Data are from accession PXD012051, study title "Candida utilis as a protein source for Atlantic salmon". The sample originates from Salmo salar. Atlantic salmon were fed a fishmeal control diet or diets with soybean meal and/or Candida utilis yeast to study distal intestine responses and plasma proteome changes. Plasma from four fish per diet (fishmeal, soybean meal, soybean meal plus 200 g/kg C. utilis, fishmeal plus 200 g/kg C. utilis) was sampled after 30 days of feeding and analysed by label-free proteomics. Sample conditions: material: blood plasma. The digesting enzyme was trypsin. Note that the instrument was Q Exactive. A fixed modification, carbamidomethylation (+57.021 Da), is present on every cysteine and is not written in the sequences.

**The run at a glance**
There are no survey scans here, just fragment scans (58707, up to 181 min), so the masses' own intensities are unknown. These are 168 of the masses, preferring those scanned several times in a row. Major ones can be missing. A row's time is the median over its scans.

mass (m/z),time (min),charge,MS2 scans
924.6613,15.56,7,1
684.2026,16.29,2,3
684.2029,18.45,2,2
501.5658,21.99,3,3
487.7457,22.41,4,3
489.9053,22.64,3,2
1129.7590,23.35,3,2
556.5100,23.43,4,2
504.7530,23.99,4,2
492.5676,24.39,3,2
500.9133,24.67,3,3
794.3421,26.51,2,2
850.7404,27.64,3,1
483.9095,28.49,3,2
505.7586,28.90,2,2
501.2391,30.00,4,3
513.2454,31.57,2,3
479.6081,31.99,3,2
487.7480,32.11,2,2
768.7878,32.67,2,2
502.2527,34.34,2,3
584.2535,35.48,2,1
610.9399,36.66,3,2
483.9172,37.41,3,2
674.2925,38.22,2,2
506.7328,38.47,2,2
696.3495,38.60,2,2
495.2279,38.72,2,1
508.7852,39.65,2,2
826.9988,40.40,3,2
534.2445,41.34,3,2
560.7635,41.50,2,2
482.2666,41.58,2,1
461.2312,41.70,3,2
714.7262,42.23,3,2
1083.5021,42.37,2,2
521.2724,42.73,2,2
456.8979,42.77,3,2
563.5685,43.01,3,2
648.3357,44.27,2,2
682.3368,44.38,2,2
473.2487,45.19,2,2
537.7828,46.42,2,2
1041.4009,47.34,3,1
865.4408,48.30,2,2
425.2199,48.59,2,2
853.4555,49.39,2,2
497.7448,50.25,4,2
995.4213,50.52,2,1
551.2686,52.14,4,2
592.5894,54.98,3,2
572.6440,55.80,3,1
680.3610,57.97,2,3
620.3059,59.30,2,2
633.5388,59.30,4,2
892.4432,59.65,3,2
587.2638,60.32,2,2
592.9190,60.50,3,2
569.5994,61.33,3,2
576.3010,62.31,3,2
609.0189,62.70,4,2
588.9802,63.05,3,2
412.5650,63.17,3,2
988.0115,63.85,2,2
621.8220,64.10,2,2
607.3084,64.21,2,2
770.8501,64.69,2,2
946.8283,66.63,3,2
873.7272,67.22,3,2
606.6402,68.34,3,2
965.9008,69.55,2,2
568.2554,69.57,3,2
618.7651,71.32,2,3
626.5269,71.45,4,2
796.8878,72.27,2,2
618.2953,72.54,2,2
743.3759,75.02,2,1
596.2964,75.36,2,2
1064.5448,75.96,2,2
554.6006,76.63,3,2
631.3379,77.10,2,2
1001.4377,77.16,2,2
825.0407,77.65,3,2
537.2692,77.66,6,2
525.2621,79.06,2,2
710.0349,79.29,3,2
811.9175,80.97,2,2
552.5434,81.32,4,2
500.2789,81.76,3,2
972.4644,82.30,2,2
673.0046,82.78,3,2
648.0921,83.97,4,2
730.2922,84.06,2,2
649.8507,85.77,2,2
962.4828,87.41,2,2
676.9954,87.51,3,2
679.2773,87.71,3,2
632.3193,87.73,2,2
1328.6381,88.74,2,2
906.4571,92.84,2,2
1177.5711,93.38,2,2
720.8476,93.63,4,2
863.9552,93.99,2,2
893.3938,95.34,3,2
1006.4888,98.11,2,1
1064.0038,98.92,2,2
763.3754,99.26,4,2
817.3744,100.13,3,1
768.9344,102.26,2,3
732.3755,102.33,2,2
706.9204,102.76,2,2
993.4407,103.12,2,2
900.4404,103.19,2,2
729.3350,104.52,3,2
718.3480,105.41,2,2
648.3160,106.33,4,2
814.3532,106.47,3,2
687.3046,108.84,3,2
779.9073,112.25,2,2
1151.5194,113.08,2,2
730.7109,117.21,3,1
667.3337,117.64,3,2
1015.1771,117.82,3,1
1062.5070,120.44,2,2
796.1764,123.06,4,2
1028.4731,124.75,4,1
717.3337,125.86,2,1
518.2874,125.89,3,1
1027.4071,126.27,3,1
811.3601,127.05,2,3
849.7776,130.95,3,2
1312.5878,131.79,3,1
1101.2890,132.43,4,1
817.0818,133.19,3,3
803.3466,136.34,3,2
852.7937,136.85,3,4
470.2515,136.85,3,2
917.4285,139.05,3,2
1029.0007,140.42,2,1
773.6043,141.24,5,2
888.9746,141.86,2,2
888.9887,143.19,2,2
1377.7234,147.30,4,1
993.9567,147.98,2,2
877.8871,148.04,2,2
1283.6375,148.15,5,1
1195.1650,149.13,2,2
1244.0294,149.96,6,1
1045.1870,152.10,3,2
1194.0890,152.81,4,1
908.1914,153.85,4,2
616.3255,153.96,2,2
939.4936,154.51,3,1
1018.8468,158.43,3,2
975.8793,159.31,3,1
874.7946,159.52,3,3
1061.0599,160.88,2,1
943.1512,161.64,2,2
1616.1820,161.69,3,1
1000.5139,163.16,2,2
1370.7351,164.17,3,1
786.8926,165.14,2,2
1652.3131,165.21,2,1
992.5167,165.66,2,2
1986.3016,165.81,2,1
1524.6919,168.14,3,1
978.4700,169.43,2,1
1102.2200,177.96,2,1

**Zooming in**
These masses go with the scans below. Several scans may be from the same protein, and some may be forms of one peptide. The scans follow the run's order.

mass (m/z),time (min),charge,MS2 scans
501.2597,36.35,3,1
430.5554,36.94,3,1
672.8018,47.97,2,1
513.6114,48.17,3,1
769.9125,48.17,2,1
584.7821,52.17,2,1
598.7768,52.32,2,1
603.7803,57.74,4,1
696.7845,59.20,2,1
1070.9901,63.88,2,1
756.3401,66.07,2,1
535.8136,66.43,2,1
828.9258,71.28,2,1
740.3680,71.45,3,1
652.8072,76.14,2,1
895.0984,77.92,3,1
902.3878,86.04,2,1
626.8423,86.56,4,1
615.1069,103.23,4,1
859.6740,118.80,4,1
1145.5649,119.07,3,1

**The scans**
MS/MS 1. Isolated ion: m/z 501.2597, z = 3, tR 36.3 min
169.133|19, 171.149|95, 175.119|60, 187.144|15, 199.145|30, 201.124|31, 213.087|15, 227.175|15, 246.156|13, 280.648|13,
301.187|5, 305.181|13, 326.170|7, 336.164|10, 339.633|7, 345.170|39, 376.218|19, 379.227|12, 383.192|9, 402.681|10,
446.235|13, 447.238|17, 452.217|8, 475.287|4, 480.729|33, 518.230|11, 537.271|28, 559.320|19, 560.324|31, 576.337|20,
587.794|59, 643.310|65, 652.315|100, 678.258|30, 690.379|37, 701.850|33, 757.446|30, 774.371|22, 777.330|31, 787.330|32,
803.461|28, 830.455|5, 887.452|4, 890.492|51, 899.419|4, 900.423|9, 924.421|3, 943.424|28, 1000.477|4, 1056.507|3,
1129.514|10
Peak identities: y1 +R at 175.119 | y4^2+ +NRD at 280.648 | y5^2+ +E at 345.170 | y6^2+ +D at 402.681 | y7^2+ +V at 452.217 | y8^2+ +G at 480.729 | y9^2+ +L at 537.271 | y10^2+ +T at 587.794 | y11^2+ +E at 652.315 | y12^2+ +V at 701.850 | b2 +VV at 199.145 | y5-H2O^2+ at 336.164 | y6-NH3 at 787.330 | y8-NH3 at 943.424 | y11-H2O^2+ at 643.310 | a2 at 171.149
Peptide candidates:
- VVETLGVDENRDR	99%
Protein: Collagen alpha-3(VI) chain isoform X1 (LOC106586061, A0ABM3DYG7)

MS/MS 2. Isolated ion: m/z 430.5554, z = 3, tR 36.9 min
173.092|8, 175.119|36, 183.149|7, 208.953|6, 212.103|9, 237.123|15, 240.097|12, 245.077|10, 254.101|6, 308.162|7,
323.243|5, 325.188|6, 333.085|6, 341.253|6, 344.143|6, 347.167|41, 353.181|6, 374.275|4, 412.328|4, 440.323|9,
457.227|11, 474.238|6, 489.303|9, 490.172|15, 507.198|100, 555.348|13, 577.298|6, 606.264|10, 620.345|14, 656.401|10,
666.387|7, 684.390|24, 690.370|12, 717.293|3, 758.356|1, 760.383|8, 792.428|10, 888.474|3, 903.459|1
Peak identities: y1 +R at 175.119 | y3 +GD at 347.167 | y4 +C at 507.198 | y4^2+ at 254.101 | y5 +V at 606.264 | b3 +KVL at 341.253 | b4 +V at 440.323 | b5 +D at 555.348 | b6 +E at 684.390 | y4-NH3 at 490.172 | y6-H2O at 717.293 | b3-H2O at 323.243 | b6-H2O at 666.387 | a4 at 412.328 | int. DE at 245.077 | int. CGD at 333.085 | int. VDE at 344.143 | int. LVDE at 457.227
Peptide candidates:
- KVLVDEVCGDR	99%
Protein: Albumin 2-like (LOC106570911, A0A1S3M7K5)

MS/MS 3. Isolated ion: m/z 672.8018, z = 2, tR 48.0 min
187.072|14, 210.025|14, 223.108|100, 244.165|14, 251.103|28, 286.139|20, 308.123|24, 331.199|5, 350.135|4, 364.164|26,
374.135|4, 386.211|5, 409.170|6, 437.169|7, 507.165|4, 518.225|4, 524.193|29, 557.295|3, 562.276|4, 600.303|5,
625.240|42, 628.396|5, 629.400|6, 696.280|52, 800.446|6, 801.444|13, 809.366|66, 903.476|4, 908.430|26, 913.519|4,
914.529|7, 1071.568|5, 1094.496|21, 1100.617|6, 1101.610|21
Peak identities: y3 +CGK at 364.164 | y4 +C at 524.193 | y5 +T at 625.240 | y6 +A at 696.280 | y7 +L at 809.366 | y8 +V at 908.430 | y10 +GE at 1094.496 | b2 +SY at 251.103 | b3 +G at 308.123 | b4 +E at 437.169 | y4-NH3 at 507.165 | b5-H2O at 518.225 | a2 at 223.108 | a4 at 409.170 | int. GE at 187.072 | int. GEV at 286.139 | int. YGE at 350.135
Peptide candidates:
- SYGEVLATCCGK	99%
Protein: Albumin 2-like (LOC106570911, A0A1S3M7K5)

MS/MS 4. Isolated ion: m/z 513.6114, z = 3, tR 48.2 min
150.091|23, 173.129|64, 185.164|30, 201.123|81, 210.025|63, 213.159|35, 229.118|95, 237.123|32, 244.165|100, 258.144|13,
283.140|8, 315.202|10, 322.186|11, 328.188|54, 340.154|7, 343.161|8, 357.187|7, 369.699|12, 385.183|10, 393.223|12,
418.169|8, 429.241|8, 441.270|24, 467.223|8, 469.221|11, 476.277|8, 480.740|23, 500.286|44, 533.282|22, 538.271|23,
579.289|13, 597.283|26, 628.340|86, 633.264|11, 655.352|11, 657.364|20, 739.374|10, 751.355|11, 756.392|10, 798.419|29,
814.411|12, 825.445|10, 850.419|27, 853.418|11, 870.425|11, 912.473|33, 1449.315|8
Peak identities: y2 +PK at 244.165 | y3 +A at 315.202 | y4 +N at 429.241 | y5 +A at 500.286 | y7 +GA at 628.340 | y8 +Q at 756.392 | b2 +VE at 229.118 | b3 +V at 328.188 | b4 +I at 441.270 | y8-NH3 at 739.374 | y10-NH3 at 853.418 | a2 at 201.123 | int. VI-CO at 185.164 | int. VI at 213.159 | int. NAP at 283.140 | int. VEGG at 343.161
Peptide candidates:
- VEVIVEGGQGAANAPK	99%
Protein: Basement membrane-specific heparan sulfate proteoglycan core protein (LOC106592278, A0ABM3CJF6)

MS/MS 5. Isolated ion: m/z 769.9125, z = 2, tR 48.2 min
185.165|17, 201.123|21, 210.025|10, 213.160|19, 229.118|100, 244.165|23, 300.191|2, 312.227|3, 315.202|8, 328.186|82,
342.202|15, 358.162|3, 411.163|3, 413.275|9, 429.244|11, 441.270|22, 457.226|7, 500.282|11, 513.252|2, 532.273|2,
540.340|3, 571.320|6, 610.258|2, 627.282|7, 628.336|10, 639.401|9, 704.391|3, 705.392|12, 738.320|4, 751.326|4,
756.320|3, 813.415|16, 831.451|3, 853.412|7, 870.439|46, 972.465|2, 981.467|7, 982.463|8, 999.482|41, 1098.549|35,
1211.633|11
The same neutral mass as scan 4, in a different charge state and at about the same time. Recurring here: that scan's b2, b3, b4, y2, y3, y4, y5 and y7.
Peak identities: y2 +PK at 244.165 | y3 +A at 315.202 | y4 +N at 429.244 | y5 +A at 500.282 | y6 +A at 571.320 | y7 +G at 628.336 | y9 +GQ at 813.415 | y10 +G at 870.439 | y11 +E at 999.482 | y12 +V at 1098.549 | y13 +I at 1211.633 | b2 +VE at 229.118 | b3 +V at 328.186 | b4 +I at 441.270 | b5 +V at 540.340 | y10-NH3 at 853.412 | y11-H2O at 981.467 | y11-NH3 at 982.463 | a2 at 201.123 | a3 at 300.191 | a4 at 413.275 | int. VI-CO at 185.165 | int. VI at 213.160 | int. VIV at 312.227 | int. EVI at 342.202
Peptide candidates:
- VEVIVEGGQGAANAPK	99%
Protein: Basement membrane-specific heparan sulfate proteoglycan core protein (LOC106592278, A0ABM3CJF6)

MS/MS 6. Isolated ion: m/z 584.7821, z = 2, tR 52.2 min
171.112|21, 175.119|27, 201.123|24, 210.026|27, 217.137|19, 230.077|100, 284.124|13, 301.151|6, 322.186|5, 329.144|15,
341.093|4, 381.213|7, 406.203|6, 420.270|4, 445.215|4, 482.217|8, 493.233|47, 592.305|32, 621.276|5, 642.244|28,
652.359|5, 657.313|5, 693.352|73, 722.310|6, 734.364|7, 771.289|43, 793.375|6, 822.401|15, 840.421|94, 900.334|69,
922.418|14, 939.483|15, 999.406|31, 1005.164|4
Peak identities: y1 +R at 175.119 | y4 +SGS at 406.203 | y5 +S at 493.233 | y6 +V at 592.305 | y7 +T at 693.352 | y8 +F at 840.421 | y9 +V at 939.483 | b2 +DN at 230.077 | b3 +V at 329.144 | y8-H2O at 822.401 | a3 at 301.151 | int. TV at 201.123
Peptide candidates:
- DNVFTVSSGSR	99%
Protein: Collagen alpha-3(VI) chain isoform X1 (LOC106586061, A0ABM3DYG7)
Another precursor seems to contribute: GIVEECCFR [z=2] - b2 at 171.112 | y2 at 322.186 | y3 at 482.217 | y4 at 642.244 | y5 at 771.289 | y6 at 900.334 | y7 at 999.406

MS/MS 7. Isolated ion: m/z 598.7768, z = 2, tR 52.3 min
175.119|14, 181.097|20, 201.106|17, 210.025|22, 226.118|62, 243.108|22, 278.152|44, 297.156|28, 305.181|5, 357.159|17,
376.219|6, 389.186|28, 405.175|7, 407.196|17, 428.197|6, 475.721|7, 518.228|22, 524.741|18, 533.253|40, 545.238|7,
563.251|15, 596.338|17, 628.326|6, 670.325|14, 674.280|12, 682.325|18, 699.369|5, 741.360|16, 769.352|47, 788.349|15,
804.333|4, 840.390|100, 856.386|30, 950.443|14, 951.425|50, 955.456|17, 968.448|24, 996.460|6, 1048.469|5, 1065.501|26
Peak identities: y2 +MK at 278.152 | y3 +E at 407.196 | y5 +FQ at 682.325 | y6 +S at 769.352 | y7 +A at 840.390 | y8 +Q at 968.448 | y9 +P at 1065.501 | y9^2+ at 533.253 | b3 +MPQ at 357.159 | b4 +A at 428.197 | y3-H2O at 389.186 | y4-NH3 at 518.228 | y8-H2O at 950.443 | y8-NH3 at 951.425 | y8-H2O^2+ at 475.721 | y9-NH3 at 1048.469 | y9-NH3^2+ at 524.741 | a2 at 201.106 | int. PQ at 226.118 | int. PQA at 297.156 | int. FQE at 405.175
Peptide candidates:
- MPQASFQEMK	99%
Protein: Albumin 2-like (LOC106570911, A0A1S3M7K5)
Another precursor seems to contribute: KEADAIAVDGGEVYTAGK [z=3] - y4 at 376.219 | b6 at 628.326 | b7 at 699.369 | y10 at 996.460

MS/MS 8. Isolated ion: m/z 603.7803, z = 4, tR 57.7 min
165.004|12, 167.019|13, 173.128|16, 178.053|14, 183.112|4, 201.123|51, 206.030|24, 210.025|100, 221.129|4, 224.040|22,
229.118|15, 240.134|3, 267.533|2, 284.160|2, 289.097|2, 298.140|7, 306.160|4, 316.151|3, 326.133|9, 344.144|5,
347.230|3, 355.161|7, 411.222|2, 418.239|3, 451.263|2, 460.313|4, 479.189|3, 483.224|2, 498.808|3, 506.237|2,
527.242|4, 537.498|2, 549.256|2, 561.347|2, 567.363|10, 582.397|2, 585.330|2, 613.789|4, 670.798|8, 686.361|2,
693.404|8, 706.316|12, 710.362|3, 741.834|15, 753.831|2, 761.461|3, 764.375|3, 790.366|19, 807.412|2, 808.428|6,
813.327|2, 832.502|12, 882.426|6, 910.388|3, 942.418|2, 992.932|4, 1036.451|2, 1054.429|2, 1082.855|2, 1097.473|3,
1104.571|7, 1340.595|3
Peak identities: y3 +KDR at 418.239 | y5 +FK at 693.404 | y6 +D at 808.428 | y8^2+ +CE at 549.256 | y10 +DQ at 1340.595 | y10^2+ at 670.798 | y11^2+ +A at 706.316 | y12^2+ +A at 741.834 | y13^2+ +P at 790.366 | y13^3+ at 527.242 | b2 +DL at 229.118 | b3 +S at 316.151 | b3-H2O at 298.140 | b4-H2O at 411.222 | a2 at 201.123 | int. PAA at 240.134 | int. PAAD at 355.161
Peptide candidates:
- DLSLTSESPAADQCEDFKKDR	99%
Protein: Albumin 2-like (LOC106570911, A0A1S3M7K5)

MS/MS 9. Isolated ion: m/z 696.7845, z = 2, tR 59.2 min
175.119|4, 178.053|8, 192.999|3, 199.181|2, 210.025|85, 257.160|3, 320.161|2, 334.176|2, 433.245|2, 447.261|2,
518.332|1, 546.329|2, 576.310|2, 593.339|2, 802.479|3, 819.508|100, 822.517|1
Peak identities: no ion series assigned
Peptide candidates: none found

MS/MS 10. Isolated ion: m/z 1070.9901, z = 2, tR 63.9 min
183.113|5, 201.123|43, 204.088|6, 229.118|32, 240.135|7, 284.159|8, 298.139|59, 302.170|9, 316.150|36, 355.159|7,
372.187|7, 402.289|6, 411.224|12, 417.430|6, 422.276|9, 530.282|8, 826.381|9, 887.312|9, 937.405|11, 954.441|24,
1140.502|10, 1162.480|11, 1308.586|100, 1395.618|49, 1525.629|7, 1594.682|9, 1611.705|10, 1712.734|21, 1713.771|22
Against scan 8, this peptide measures about 271.13 Da lighter. The peaks in common include that scan's b2 and b3. Moved by the same mass: that scan's y5 to 422.276 (y3 here).
Peak identities: y3 +FKK at 422.276 | y6 +CED at 826.381 | y7 +Q at 954.441 | y9 +AD at 1140.502 | y11 +PA at 1308.586 | y12 +S at 1395.618 | y14 +SE at 1611.705 | y15 +T at 1712.734 | b2 +DL at 229.118 | b3 +S at 316.150 | b5 +LT at 530.282 | y7-NH3 at 937.405 | y14-NH3 at 1594.682 | b3-H2O at 298.139 | b4-H2O at 411.224 | a2 at 201.123 | int. PAA at 240.135 | int. SLT-H2O at 284.159 | int. SLT at 302.170 | int. PAAD at 355.159
Peptide candidates:
- DLSLTSESPAADQCEDFKK	99%
Protein: Albumin 2-like (LOC106570911, A0A1S3M7K5)

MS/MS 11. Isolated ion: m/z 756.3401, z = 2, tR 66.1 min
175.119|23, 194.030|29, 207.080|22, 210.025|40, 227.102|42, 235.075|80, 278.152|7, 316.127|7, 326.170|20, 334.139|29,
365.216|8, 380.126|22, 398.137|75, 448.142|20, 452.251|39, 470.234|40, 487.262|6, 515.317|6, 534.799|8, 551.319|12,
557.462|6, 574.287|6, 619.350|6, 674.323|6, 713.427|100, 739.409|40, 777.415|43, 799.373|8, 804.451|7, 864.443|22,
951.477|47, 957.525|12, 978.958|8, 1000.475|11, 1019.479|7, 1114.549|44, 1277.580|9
Peak identities: y3 +FAK at 365.216 | y4 +S at 452.251 | y5 +V at 551.319 | y7 +PE at 777.415 | y8 +S at 864.443 | y9 +S at 951.477 | y10 +Y at 1114.549 | b2 +M(ox)S at 235.075 | b3 +Y at 398.137 | b3-CH4SO at 334.139 | b3-H2O at 380.126 | a2 at 207.080 | int. PE at 227.102 | int. PEV at 326.170
Peptide candidates:
- M(ox)SYYSSPEVSFAK	99%
Protein: Protein LEG1 homolog (LOC106571352, A0A1S3M9N9)

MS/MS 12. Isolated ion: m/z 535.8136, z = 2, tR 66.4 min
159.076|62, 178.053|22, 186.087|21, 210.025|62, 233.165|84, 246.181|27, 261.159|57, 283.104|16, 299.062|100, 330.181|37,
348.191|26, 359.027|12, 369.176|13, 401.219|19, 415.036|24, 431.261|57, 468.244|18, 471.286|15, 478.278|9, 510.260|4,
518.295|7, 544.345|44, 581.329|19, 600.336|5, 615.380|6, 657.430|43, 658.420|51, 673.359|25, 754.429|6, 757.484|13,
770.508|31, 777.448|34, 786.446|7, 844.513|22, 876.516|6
Peak identities: y2 +VK at 246.181 | y4 +GQ at 431.261 | y5 +I at 544.345 | y6 +L at 657.430 | y7 +L at 770.508 | b3-H2O at 283.104 | b5-NH3 at 510.260
Peptide candidates:
- DGQLLIGQVK	95%
Protein: Basement membrane-specific heparan sulfate proteoglycan core protein (LOC106592278, A0ABM3CJF6)

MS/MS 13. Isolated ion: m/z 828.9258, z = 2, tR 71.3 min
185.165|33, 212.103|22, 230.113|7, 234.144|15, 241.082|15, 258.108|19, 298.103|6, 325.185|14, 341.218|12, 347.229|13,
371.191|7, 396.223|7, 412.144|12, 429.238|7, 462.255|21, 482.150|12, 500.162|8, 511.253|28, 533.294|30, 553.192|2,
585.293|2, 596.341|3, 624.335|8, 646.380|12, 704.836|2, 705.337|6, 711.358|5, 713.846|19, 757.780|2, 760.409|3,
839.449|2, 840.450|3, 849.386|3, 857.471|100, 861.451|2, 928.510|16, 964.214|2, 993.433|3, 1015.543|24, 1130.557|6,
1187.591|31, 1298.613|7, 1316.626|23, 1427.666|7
Peak identities: y2 +SK at 234.144 | y3 +L at 347.229 | y4 +D at 462.255 | y5 +A at 533.294 | y6 +I at 646.380 | y7 +N at 760.409 | y8 +P at 857.471 | y8^2+ at 429.238 | y9 +A at 928.510 | y10 +S at 1015.543 | y11 +D at 1130.557 | y12 +G at 1187.591 | y13 +E at 1316.626 | b3 +VLQ at 341.218 | y8-H2O at 839.449 | y8-NH3 at 840.450 | y12-H2O^2+ at 585.293 | y13-H2O at 1298.613 | y14-NH3 at 1427.666 | y14-H2O^2+ at 713.846 | a2 at 185.165 | int. PN at 212.103 | int. QE-CO at 230.113 | int. QE at 258.108 | int. PNI at 325.185 | int. LQE at 371.191 | int. APNI at 396.223 | int. PNIAD at 511.253 | int. PNIADL at 624.335
Peptide candidates:
- VLQEGDSAPNIADLSK	99%
Protein: Protein LEG1 homolog (LOC106571352, A0A1S3M9N9)

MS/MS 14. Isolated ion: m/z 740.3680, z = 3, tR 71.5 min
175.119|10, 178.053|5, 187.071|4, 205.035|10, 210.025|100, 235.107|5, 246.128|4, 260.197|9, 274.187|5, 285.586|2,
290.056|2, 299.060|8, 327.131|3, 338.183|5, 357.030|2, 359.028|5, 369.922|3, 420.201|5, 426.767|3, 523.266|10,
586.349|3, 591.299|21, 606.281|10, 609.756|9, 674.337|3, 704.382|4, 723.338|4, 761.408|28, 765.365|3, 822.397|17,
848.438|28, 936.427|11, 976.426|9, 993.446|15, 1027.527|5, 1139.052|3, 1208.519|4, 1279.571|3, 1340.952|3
Peak identities: y1 +R at 175.119 | y2 +Y at 338.183 | y4 +GQ at 523.266 | y6 +NQ at 765.365 | y7 +G at 822.397 | y8 +N at 936.427 | y9 +G at 993.446 | y11 +NT at 1208.519 | y12 +A at 1279.571 | y9-NH3 at 976.426 | int. GPDG at 327.131
Peptide candidates:
- IGPDGSVLTVANTGNGNQGQYR at M+1	90%
Protein: Basement membrane-specific heparan sulfate proteoglycan core protein (LOC106592278, A0ABM3CJF6)

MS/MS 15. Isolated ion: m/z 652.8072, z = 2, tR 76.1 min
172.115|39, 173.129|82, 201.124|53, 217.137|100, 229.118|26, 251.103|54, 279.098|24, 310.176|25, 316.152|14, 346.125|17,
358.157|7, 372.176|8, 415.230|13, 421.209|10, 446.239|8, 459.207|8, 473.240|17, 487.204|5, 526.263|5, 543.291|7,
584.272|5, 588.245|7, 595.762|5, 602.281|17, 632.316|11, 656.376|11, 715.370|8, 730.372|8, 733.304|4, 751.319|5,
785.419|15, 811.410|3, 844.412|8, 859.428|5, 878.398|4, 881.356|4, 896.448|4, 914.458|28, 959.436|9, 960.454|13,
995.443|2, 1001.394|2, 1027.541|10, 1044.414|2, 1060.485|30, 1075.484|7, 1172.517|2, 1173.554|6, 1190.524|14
Peak identities: y2 +YK at 310.176 | y3 +Y at 473.240 | y4 +E at 602.281 | y5 +I at 715.370 | y6 +E at 844.412 | y7 +D at 959.436 | y8 +T at 1060.485 | y9 +I at 1173.554 | b8 at 995.443 | y4-H2O at 584.272 | a2 at 217.137 | int. TDE at 346.125 | int. EIE at 372.176 | int. ITDE at 459.207 | int. DEIE at 487.204
Peptide candidates:
- MITDEIEYYK	99%
Protein: Albumin 2-like (LOC106570911, A0A1S3M7K5)

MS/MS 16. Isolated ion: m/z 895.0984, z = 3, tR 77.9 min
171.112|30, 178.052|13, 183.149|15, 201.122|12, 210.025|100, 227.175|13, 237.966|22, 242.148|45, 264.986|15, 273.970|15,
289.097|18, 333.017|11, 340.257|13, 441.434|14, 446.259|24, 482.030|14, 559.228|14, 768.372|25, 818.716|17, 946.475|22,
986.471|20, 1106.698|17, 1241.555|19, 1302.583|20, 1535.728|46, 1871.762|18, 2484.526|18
Peak identities: y4 at 446.259 | y9 at 946.475 | b2 +VA at 171.112 | b3 +A at 242.148 | b11 at 986.471
Peptide candidates:
- VAAVSSEDAGVYVCQAQNTEGVAEVK at M+2	60%
Protein: Basement membrane-specific heparan sulfate proteoglycan core protein (LOC106592278, A0ABM3CJF6), if the peptide is right

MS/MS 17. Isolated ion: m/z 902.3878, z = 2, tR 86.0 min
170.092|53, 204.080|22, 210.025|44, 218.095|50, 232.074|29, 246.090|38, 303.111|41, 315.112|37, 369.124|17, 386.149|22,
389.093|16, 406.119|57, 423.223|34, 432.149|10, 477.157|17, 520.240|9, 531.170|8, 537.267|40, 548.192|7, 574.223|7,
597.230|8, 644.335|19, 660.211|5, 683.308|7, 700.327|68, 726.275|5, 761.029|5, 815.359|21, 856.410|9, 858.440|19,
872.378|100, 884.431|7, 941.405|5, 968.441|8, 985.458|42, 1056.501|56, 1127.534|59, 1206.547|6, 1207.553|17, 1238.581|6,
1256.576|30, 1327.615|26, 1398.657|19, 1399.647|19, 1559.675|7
Peak identities: y3 +FEK at 423.223 | y4 +N at 537.267 | y5 +Y at 700.327 | y6 +D at 815.359 | y7 +G at 872.378 | y8 +L at 985.458 | y9 +A at 1056.501 | y10 +A at 1127.534 | y11 +E at 1256.576 | y12 +A at 1327.615 | y13 +A at 1398.657 | b2 +NM at 246.090 | b3 +C at 406.119 | b4 +A at 477.157 | b5 +A at 548.192 | y4-NH3 at 520.240 | y5-NH3 at 683.308 | y8-NH3 at 968.441 | y11-H2O at 1238.581 | b3-NH3 at 389.093 | b5-NH3 at 531.170 | b6-NH3 at 660.211 | a2 at 218.095 | int. CA-CO at 204.080 | int. CA at 232.074 | int. CAA at 303.111
Peptide candidates:
- NMCAAEAALGDYNFEK	99%
Protein: Albumin 2-like (LOC106570911, A0A1S3M7K5)

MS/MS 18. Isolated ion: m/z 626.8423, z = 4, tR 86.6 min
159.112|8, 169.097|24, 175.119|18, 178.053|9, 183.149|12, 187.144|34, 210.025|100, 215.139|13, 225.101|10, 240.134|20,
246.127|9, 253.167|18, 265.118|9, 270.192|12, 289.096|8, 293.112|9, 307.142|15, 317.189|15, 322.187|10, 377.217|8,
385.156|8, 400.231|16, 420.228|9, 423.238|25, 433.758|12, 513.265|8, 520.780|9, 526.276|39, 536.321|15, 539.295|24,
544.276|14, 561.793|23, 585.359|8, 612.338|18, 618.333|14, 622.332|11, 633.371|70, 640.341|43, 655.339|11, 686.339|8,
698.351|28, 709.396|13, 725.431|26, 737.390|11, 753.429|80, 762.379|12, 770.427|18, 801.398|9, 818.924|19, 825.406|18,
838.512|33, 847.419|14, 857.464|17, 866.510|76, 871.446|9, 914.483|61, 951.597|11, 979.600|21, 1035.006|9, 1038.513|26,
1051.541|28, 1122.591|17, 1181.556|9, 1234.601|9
Peak identities: y1 +R at 175.119 | y2 +F at 322.187 | y3 +T at 423.238 | y4 +I at 536.321 | y5 +P at 633.371 | y5^2+ at 317.189 | y6 +H at 770.427 | y7 +S at 857.464 | y8 +G at 914.483 | y9 +H at 1051.541 | y9^2+ at 526.276 | y10 +A at 1122.591 | y10^2+ at 561.793 | y11^2+ +L at 618.333 | y12^2+ +C at 698.351 | y13^2+ +Q at 762.379 | y14^2+ +L at 818.924 | b2 +LR at 270.192 | b5 +PGD at 539.295 | b6 +T at 640.341 | b7 +L at 753.429 | b7^2+ at 377.217 | b8 +L at 866.510 | b8^2+ at 433.758 | b9 +L at 979.600 | y7-H2O^2+ at 420.228 | b2-NH3 at 253.167 | b6-H2O at 622.332 | a7 at 725.431 | a8 at 838.512 | a9 at 951.597 | int. TL-CO at 187.144 | int. TL at 215.139 | int. QC at 289.096
Peptide candidates:
- LRPGDTLLLQCLAHGSHPITFR at M+2	99%
Protein: a variant or close relative of Basement membrane-specific heparan sulfate proteoglycan core protein (LOC106592278, A0ABM3CJF6)

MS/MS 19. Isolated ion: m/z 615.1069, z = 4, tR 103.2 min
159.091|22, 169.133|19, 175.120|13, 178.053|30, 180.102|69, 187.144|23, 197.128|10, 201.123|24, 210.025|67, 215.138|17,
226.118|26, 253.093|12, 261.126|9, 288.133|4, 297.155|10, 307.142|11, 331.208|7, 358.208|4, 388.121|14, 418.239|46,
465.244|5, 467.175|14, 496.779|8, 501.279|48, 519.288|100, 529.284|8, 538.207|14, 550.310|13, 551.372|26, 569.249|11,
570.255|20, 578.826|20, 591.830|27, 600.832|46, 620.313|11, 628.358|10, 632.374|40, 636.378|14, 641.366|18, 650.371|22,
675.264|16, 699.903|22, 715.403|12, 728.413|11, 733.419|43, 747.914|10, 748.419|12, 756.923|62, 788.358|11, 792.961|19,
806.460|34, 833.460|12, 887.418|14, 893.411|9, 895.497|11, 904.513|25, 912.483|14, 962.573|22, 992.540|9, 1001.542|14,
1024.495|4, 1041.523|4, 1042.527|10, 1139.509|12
Peak identities: y1 +R at 175.120 | y3 +VG at 331.208 | y4 +S at 418.239 | y5 +T at 519.288 | y6 +L at 632.374 | y7 +T at 733.419 | b5 at 551.372 | b9^2+ at 550.310 | b10^2+ +T at 600.832 | b11^2+ +V at 650.371 | b12^2+ +V at 699.903 | b13^2+ +G at 728.413 | b14^2+ +G at 756.923 | b15^2+ +V at 806.460 | y5-H2O at 501.279 | y7-H2O at 715.403 | y7-H2O^2+ at 358.208 | b10-H2O^2+ at 591.830 | b11-H2O^2+ at 641.366 | b14-H2O^2+ at 747.914 | b17-H2O^2+ at 904.513 | int. LT-CO at 187.144 | int. LT-H2O at 197.128 | int. TV at 201.123 | int. LT at 215.138 | W immonium at 159.091 | b14-H2O^2+ iso1 at 748.419
Peptide candidates:
- LRAPLPWQHTVVGGVLTLTSVGR	99%
Protein: Basement membrane-specific heparan sulfate proteoglycan core protein (LOC106592278, A0ABM3CJF6)

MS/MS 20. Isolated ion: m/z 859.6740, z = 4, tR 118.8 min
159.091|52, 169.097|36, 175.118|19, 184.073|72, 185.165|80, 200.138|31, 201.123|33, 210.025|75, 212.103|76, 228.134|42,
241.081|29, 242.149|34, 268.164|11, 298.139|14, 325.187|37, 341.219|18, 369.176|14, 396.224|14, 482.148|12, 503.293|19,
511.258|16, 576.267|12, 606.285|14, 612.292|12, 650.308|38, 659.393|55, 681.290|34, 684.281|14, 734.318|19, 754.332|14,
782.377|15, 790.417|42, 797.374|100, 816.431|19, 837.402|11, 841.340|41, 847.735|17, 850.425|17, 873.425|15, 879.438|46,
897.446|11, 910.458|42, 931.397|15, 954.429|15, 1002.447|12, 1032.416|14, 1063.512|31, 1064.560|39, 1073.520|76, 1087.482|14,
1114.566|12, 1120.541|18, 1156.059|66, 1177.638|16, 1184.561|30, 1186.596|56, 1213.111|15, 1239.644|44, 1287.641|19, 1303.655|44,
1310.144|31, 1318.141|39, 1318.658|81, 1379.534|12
Peak identities: y1 +R at 175.118 | y5 at 650.308 | y6 +F at 797.374 | y7 +I at 910.458 | y8 +Y at 1073.520 | y9 +L at 1186.596 | y10 +T at 1287.641 | y18^2+ at 1120.541 | y19^2+ +A at 1156.059 | y22^2+ +PNI at 1318.141 | b3 +VLQ at 341.219 | y4-NH3 at 576.267 | b8-H2O at 782.377 | a2 at 185.165 | int. PNI at 325.187 | int. APNI at 396.224 | W immonium at 159.091
Peptide candidates:
- VLQEGDSAPNIADLSKEENHTLYIFGWMTR at M+1	90%
Protein: Protein LEG1 homolog (LOC106571352, A0A1S3M9N9)

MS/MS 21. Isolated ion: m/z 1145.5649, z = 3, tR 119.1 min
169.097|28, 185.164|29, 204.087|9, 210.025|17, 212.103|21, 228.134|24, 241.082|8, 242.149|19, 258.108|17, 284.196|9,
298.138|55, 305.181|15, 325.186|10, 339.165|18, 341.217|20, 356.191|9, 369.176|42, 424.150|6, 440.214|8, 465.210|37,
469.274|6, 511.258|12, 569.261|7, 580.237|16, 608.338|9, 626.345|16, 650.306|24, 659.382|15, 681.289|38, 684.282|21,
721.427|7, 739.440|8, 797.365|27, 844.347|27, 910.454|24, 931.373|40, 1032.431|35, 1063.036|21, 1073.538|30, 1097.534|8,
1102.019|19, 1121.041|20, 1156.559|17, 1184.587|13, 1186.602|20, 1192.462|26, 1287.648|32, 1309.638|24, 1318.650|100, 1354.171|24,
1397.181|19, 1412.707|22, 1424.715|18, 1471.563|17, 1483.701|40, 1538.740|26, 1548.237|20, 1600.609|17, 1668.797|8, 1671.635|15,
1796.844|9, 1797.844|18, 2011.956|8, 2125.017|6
Peak identities: y5 at 650.306 | y6 +F at 797.365 | y7 +I at 910.454 | y8 +Y at 1073.538 | y9 +L at 1186.602 | y10 +T at 1287.648 | y11 +H at 1424.715 | y12 +N at 1538.740 | y14 +EE at 1796.844 | y16 +SK at 2011.956 | y17 +L at 2125.017 | y17^2+ at 1063.036 | y24^2+ at 1397.181 | b3 +VLQ at 341.217 | y22-NH3^2+ at 1309.638 | b26-H2O^2+ at 1412.707 | a2 at 185.164 | int. PNI at 325.186 | y14 iso1 at 1797.844
Peptide candidates:
- VLQEGDSAPNIADLSKEENHTLYIFGWMTR	90%
Protein: Protein LEG1 homolog (LOC106571352, A0A1S3M9N9)

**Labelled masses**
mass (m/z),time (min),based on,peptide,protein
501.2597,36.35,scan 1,VVETLGVDENRDR,Collagen alpha-3(VI) chain isoform X1 (A0ABM3DYG7)
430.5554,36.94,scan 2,KVLVDEVCGDR,Albumin 2-like (A0A1S3M7K5)
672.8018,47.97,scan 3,SYGEVLATCCGK,Albumin 2-like (A0A1S3M7K5)
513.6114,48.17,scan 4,VEVIVEGGQGAANAPK,Basement membrane-specific heparan sulfate proteoglycan core protein (A0ABM3CJF6)
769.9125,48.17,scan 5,VEVIVEGGQGAANAPK,Basement membrane-specific heparan sulfate proteoglycan core protein (A0ABM3CJF6)
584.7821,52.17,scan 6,DNVFTVSSGSR,Collagen alpha-3(VI) chain isoform X1 (A0ABM3DYG7)
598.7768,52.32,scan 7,MPQASFQEMK,Albumin 2-like (A0A1S3M7K5)
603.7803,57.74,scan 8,DLSLTSESPAADQCEDFKKDR,Albumin 2-like (A0A1S3M7K5)
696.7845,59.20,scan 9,no label,-
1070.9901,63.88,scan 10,DLSLTSESPAADQCEDFKK,Albumin 2-like (A0A1S3M7K5)
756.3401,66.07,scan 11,M(ox)SYYSSPEVSFAK,Protein LEG1 homolog (A0A1S3M9N9)
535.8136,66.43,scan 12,DGQLLIGQVK,Basement membrane-specific heparan sulfate proteoglycan core protein (A0ABM3CJF6)
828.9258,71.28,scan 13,VLQEGDSAPNIADLSK,Protein LEG1 homolog (A0A1S3M9N9)
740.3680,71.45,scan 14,IGPDGSVLTVANTGNGNQGQYR at M+1,Basement membrane-specific heparan sulfate proteoglycan core protein (A0ABM3CJF6)
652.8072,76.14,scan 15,MITDEIEYYK,Albumin 2-like (A0A1S3M7K5)
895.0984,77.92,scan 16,VAAVSSEDAGVYVCQAQNTEGVAEVK at M+2 (uncertain),"Basement membrane-specific heparan sulfate proteoglycan core protein (A0ABM3CJF6), if the peptide is right"
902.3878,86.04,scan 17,NMCAAEAALGDYNFEK,Albumin 2-like (A0A1S3M7K5)
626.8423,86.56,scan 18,LRPGDTLLLQCLAHGSHPITFR at M+2,a variant or close relative of Basement membrane-specific heparan sulfate proteoglycan core protein (A0ABM3CJF6)
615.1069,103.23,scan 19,LRAPLPWQHTVVGGVLTLTSVGR,Basement membrane-specific heparan sulfate proteoglycan core protein (A0ABM3CJF6)
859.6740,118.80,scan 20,VLQEGDSAPNIADLSKEENHTLYIFGWMTR at M+1,Protein LEG1 homolog (A0A1S3M9N9)
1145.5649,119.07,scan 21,VLQEGDSAPNIADLSKEENHTLYIFGWMTR,Protein LEG1 homolog (A0A1S3M9N9)

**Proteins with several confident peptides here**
- Scans 1 and 6: 2 peptides of Collagen alpha-3(VI) chain isoform X1 (LOC106586061, A0ABM3DYG7). These scans cover residues 8-20 and 71-81 of its 5490 residues.
- Scans 2, 3, 7, 8, 10, 15 and 17: 7 peptides of Albumin 2-like (LOC106570911, A0A1S3M7K5). These scans cover residues 127-147, 176-187, 241-250, 276-286 and 402-427 of its 608 residues.
- Scans 4, 5, 12, 14, 18 and 19: 5 peptides of Basement membrane-specific heparan sulfate proteoglycan core protein (LOC106592278, A0ABM3CJF6) or of its close relatives. Scan 16 may belong here too.
- Scans 11, 13, 20 and 21: 3 peptides of Protein LEG1 homolog (LOC106571352, A0A1S3M9N9). These scans cover residues 230-242 and 274-303 of its 358 residues.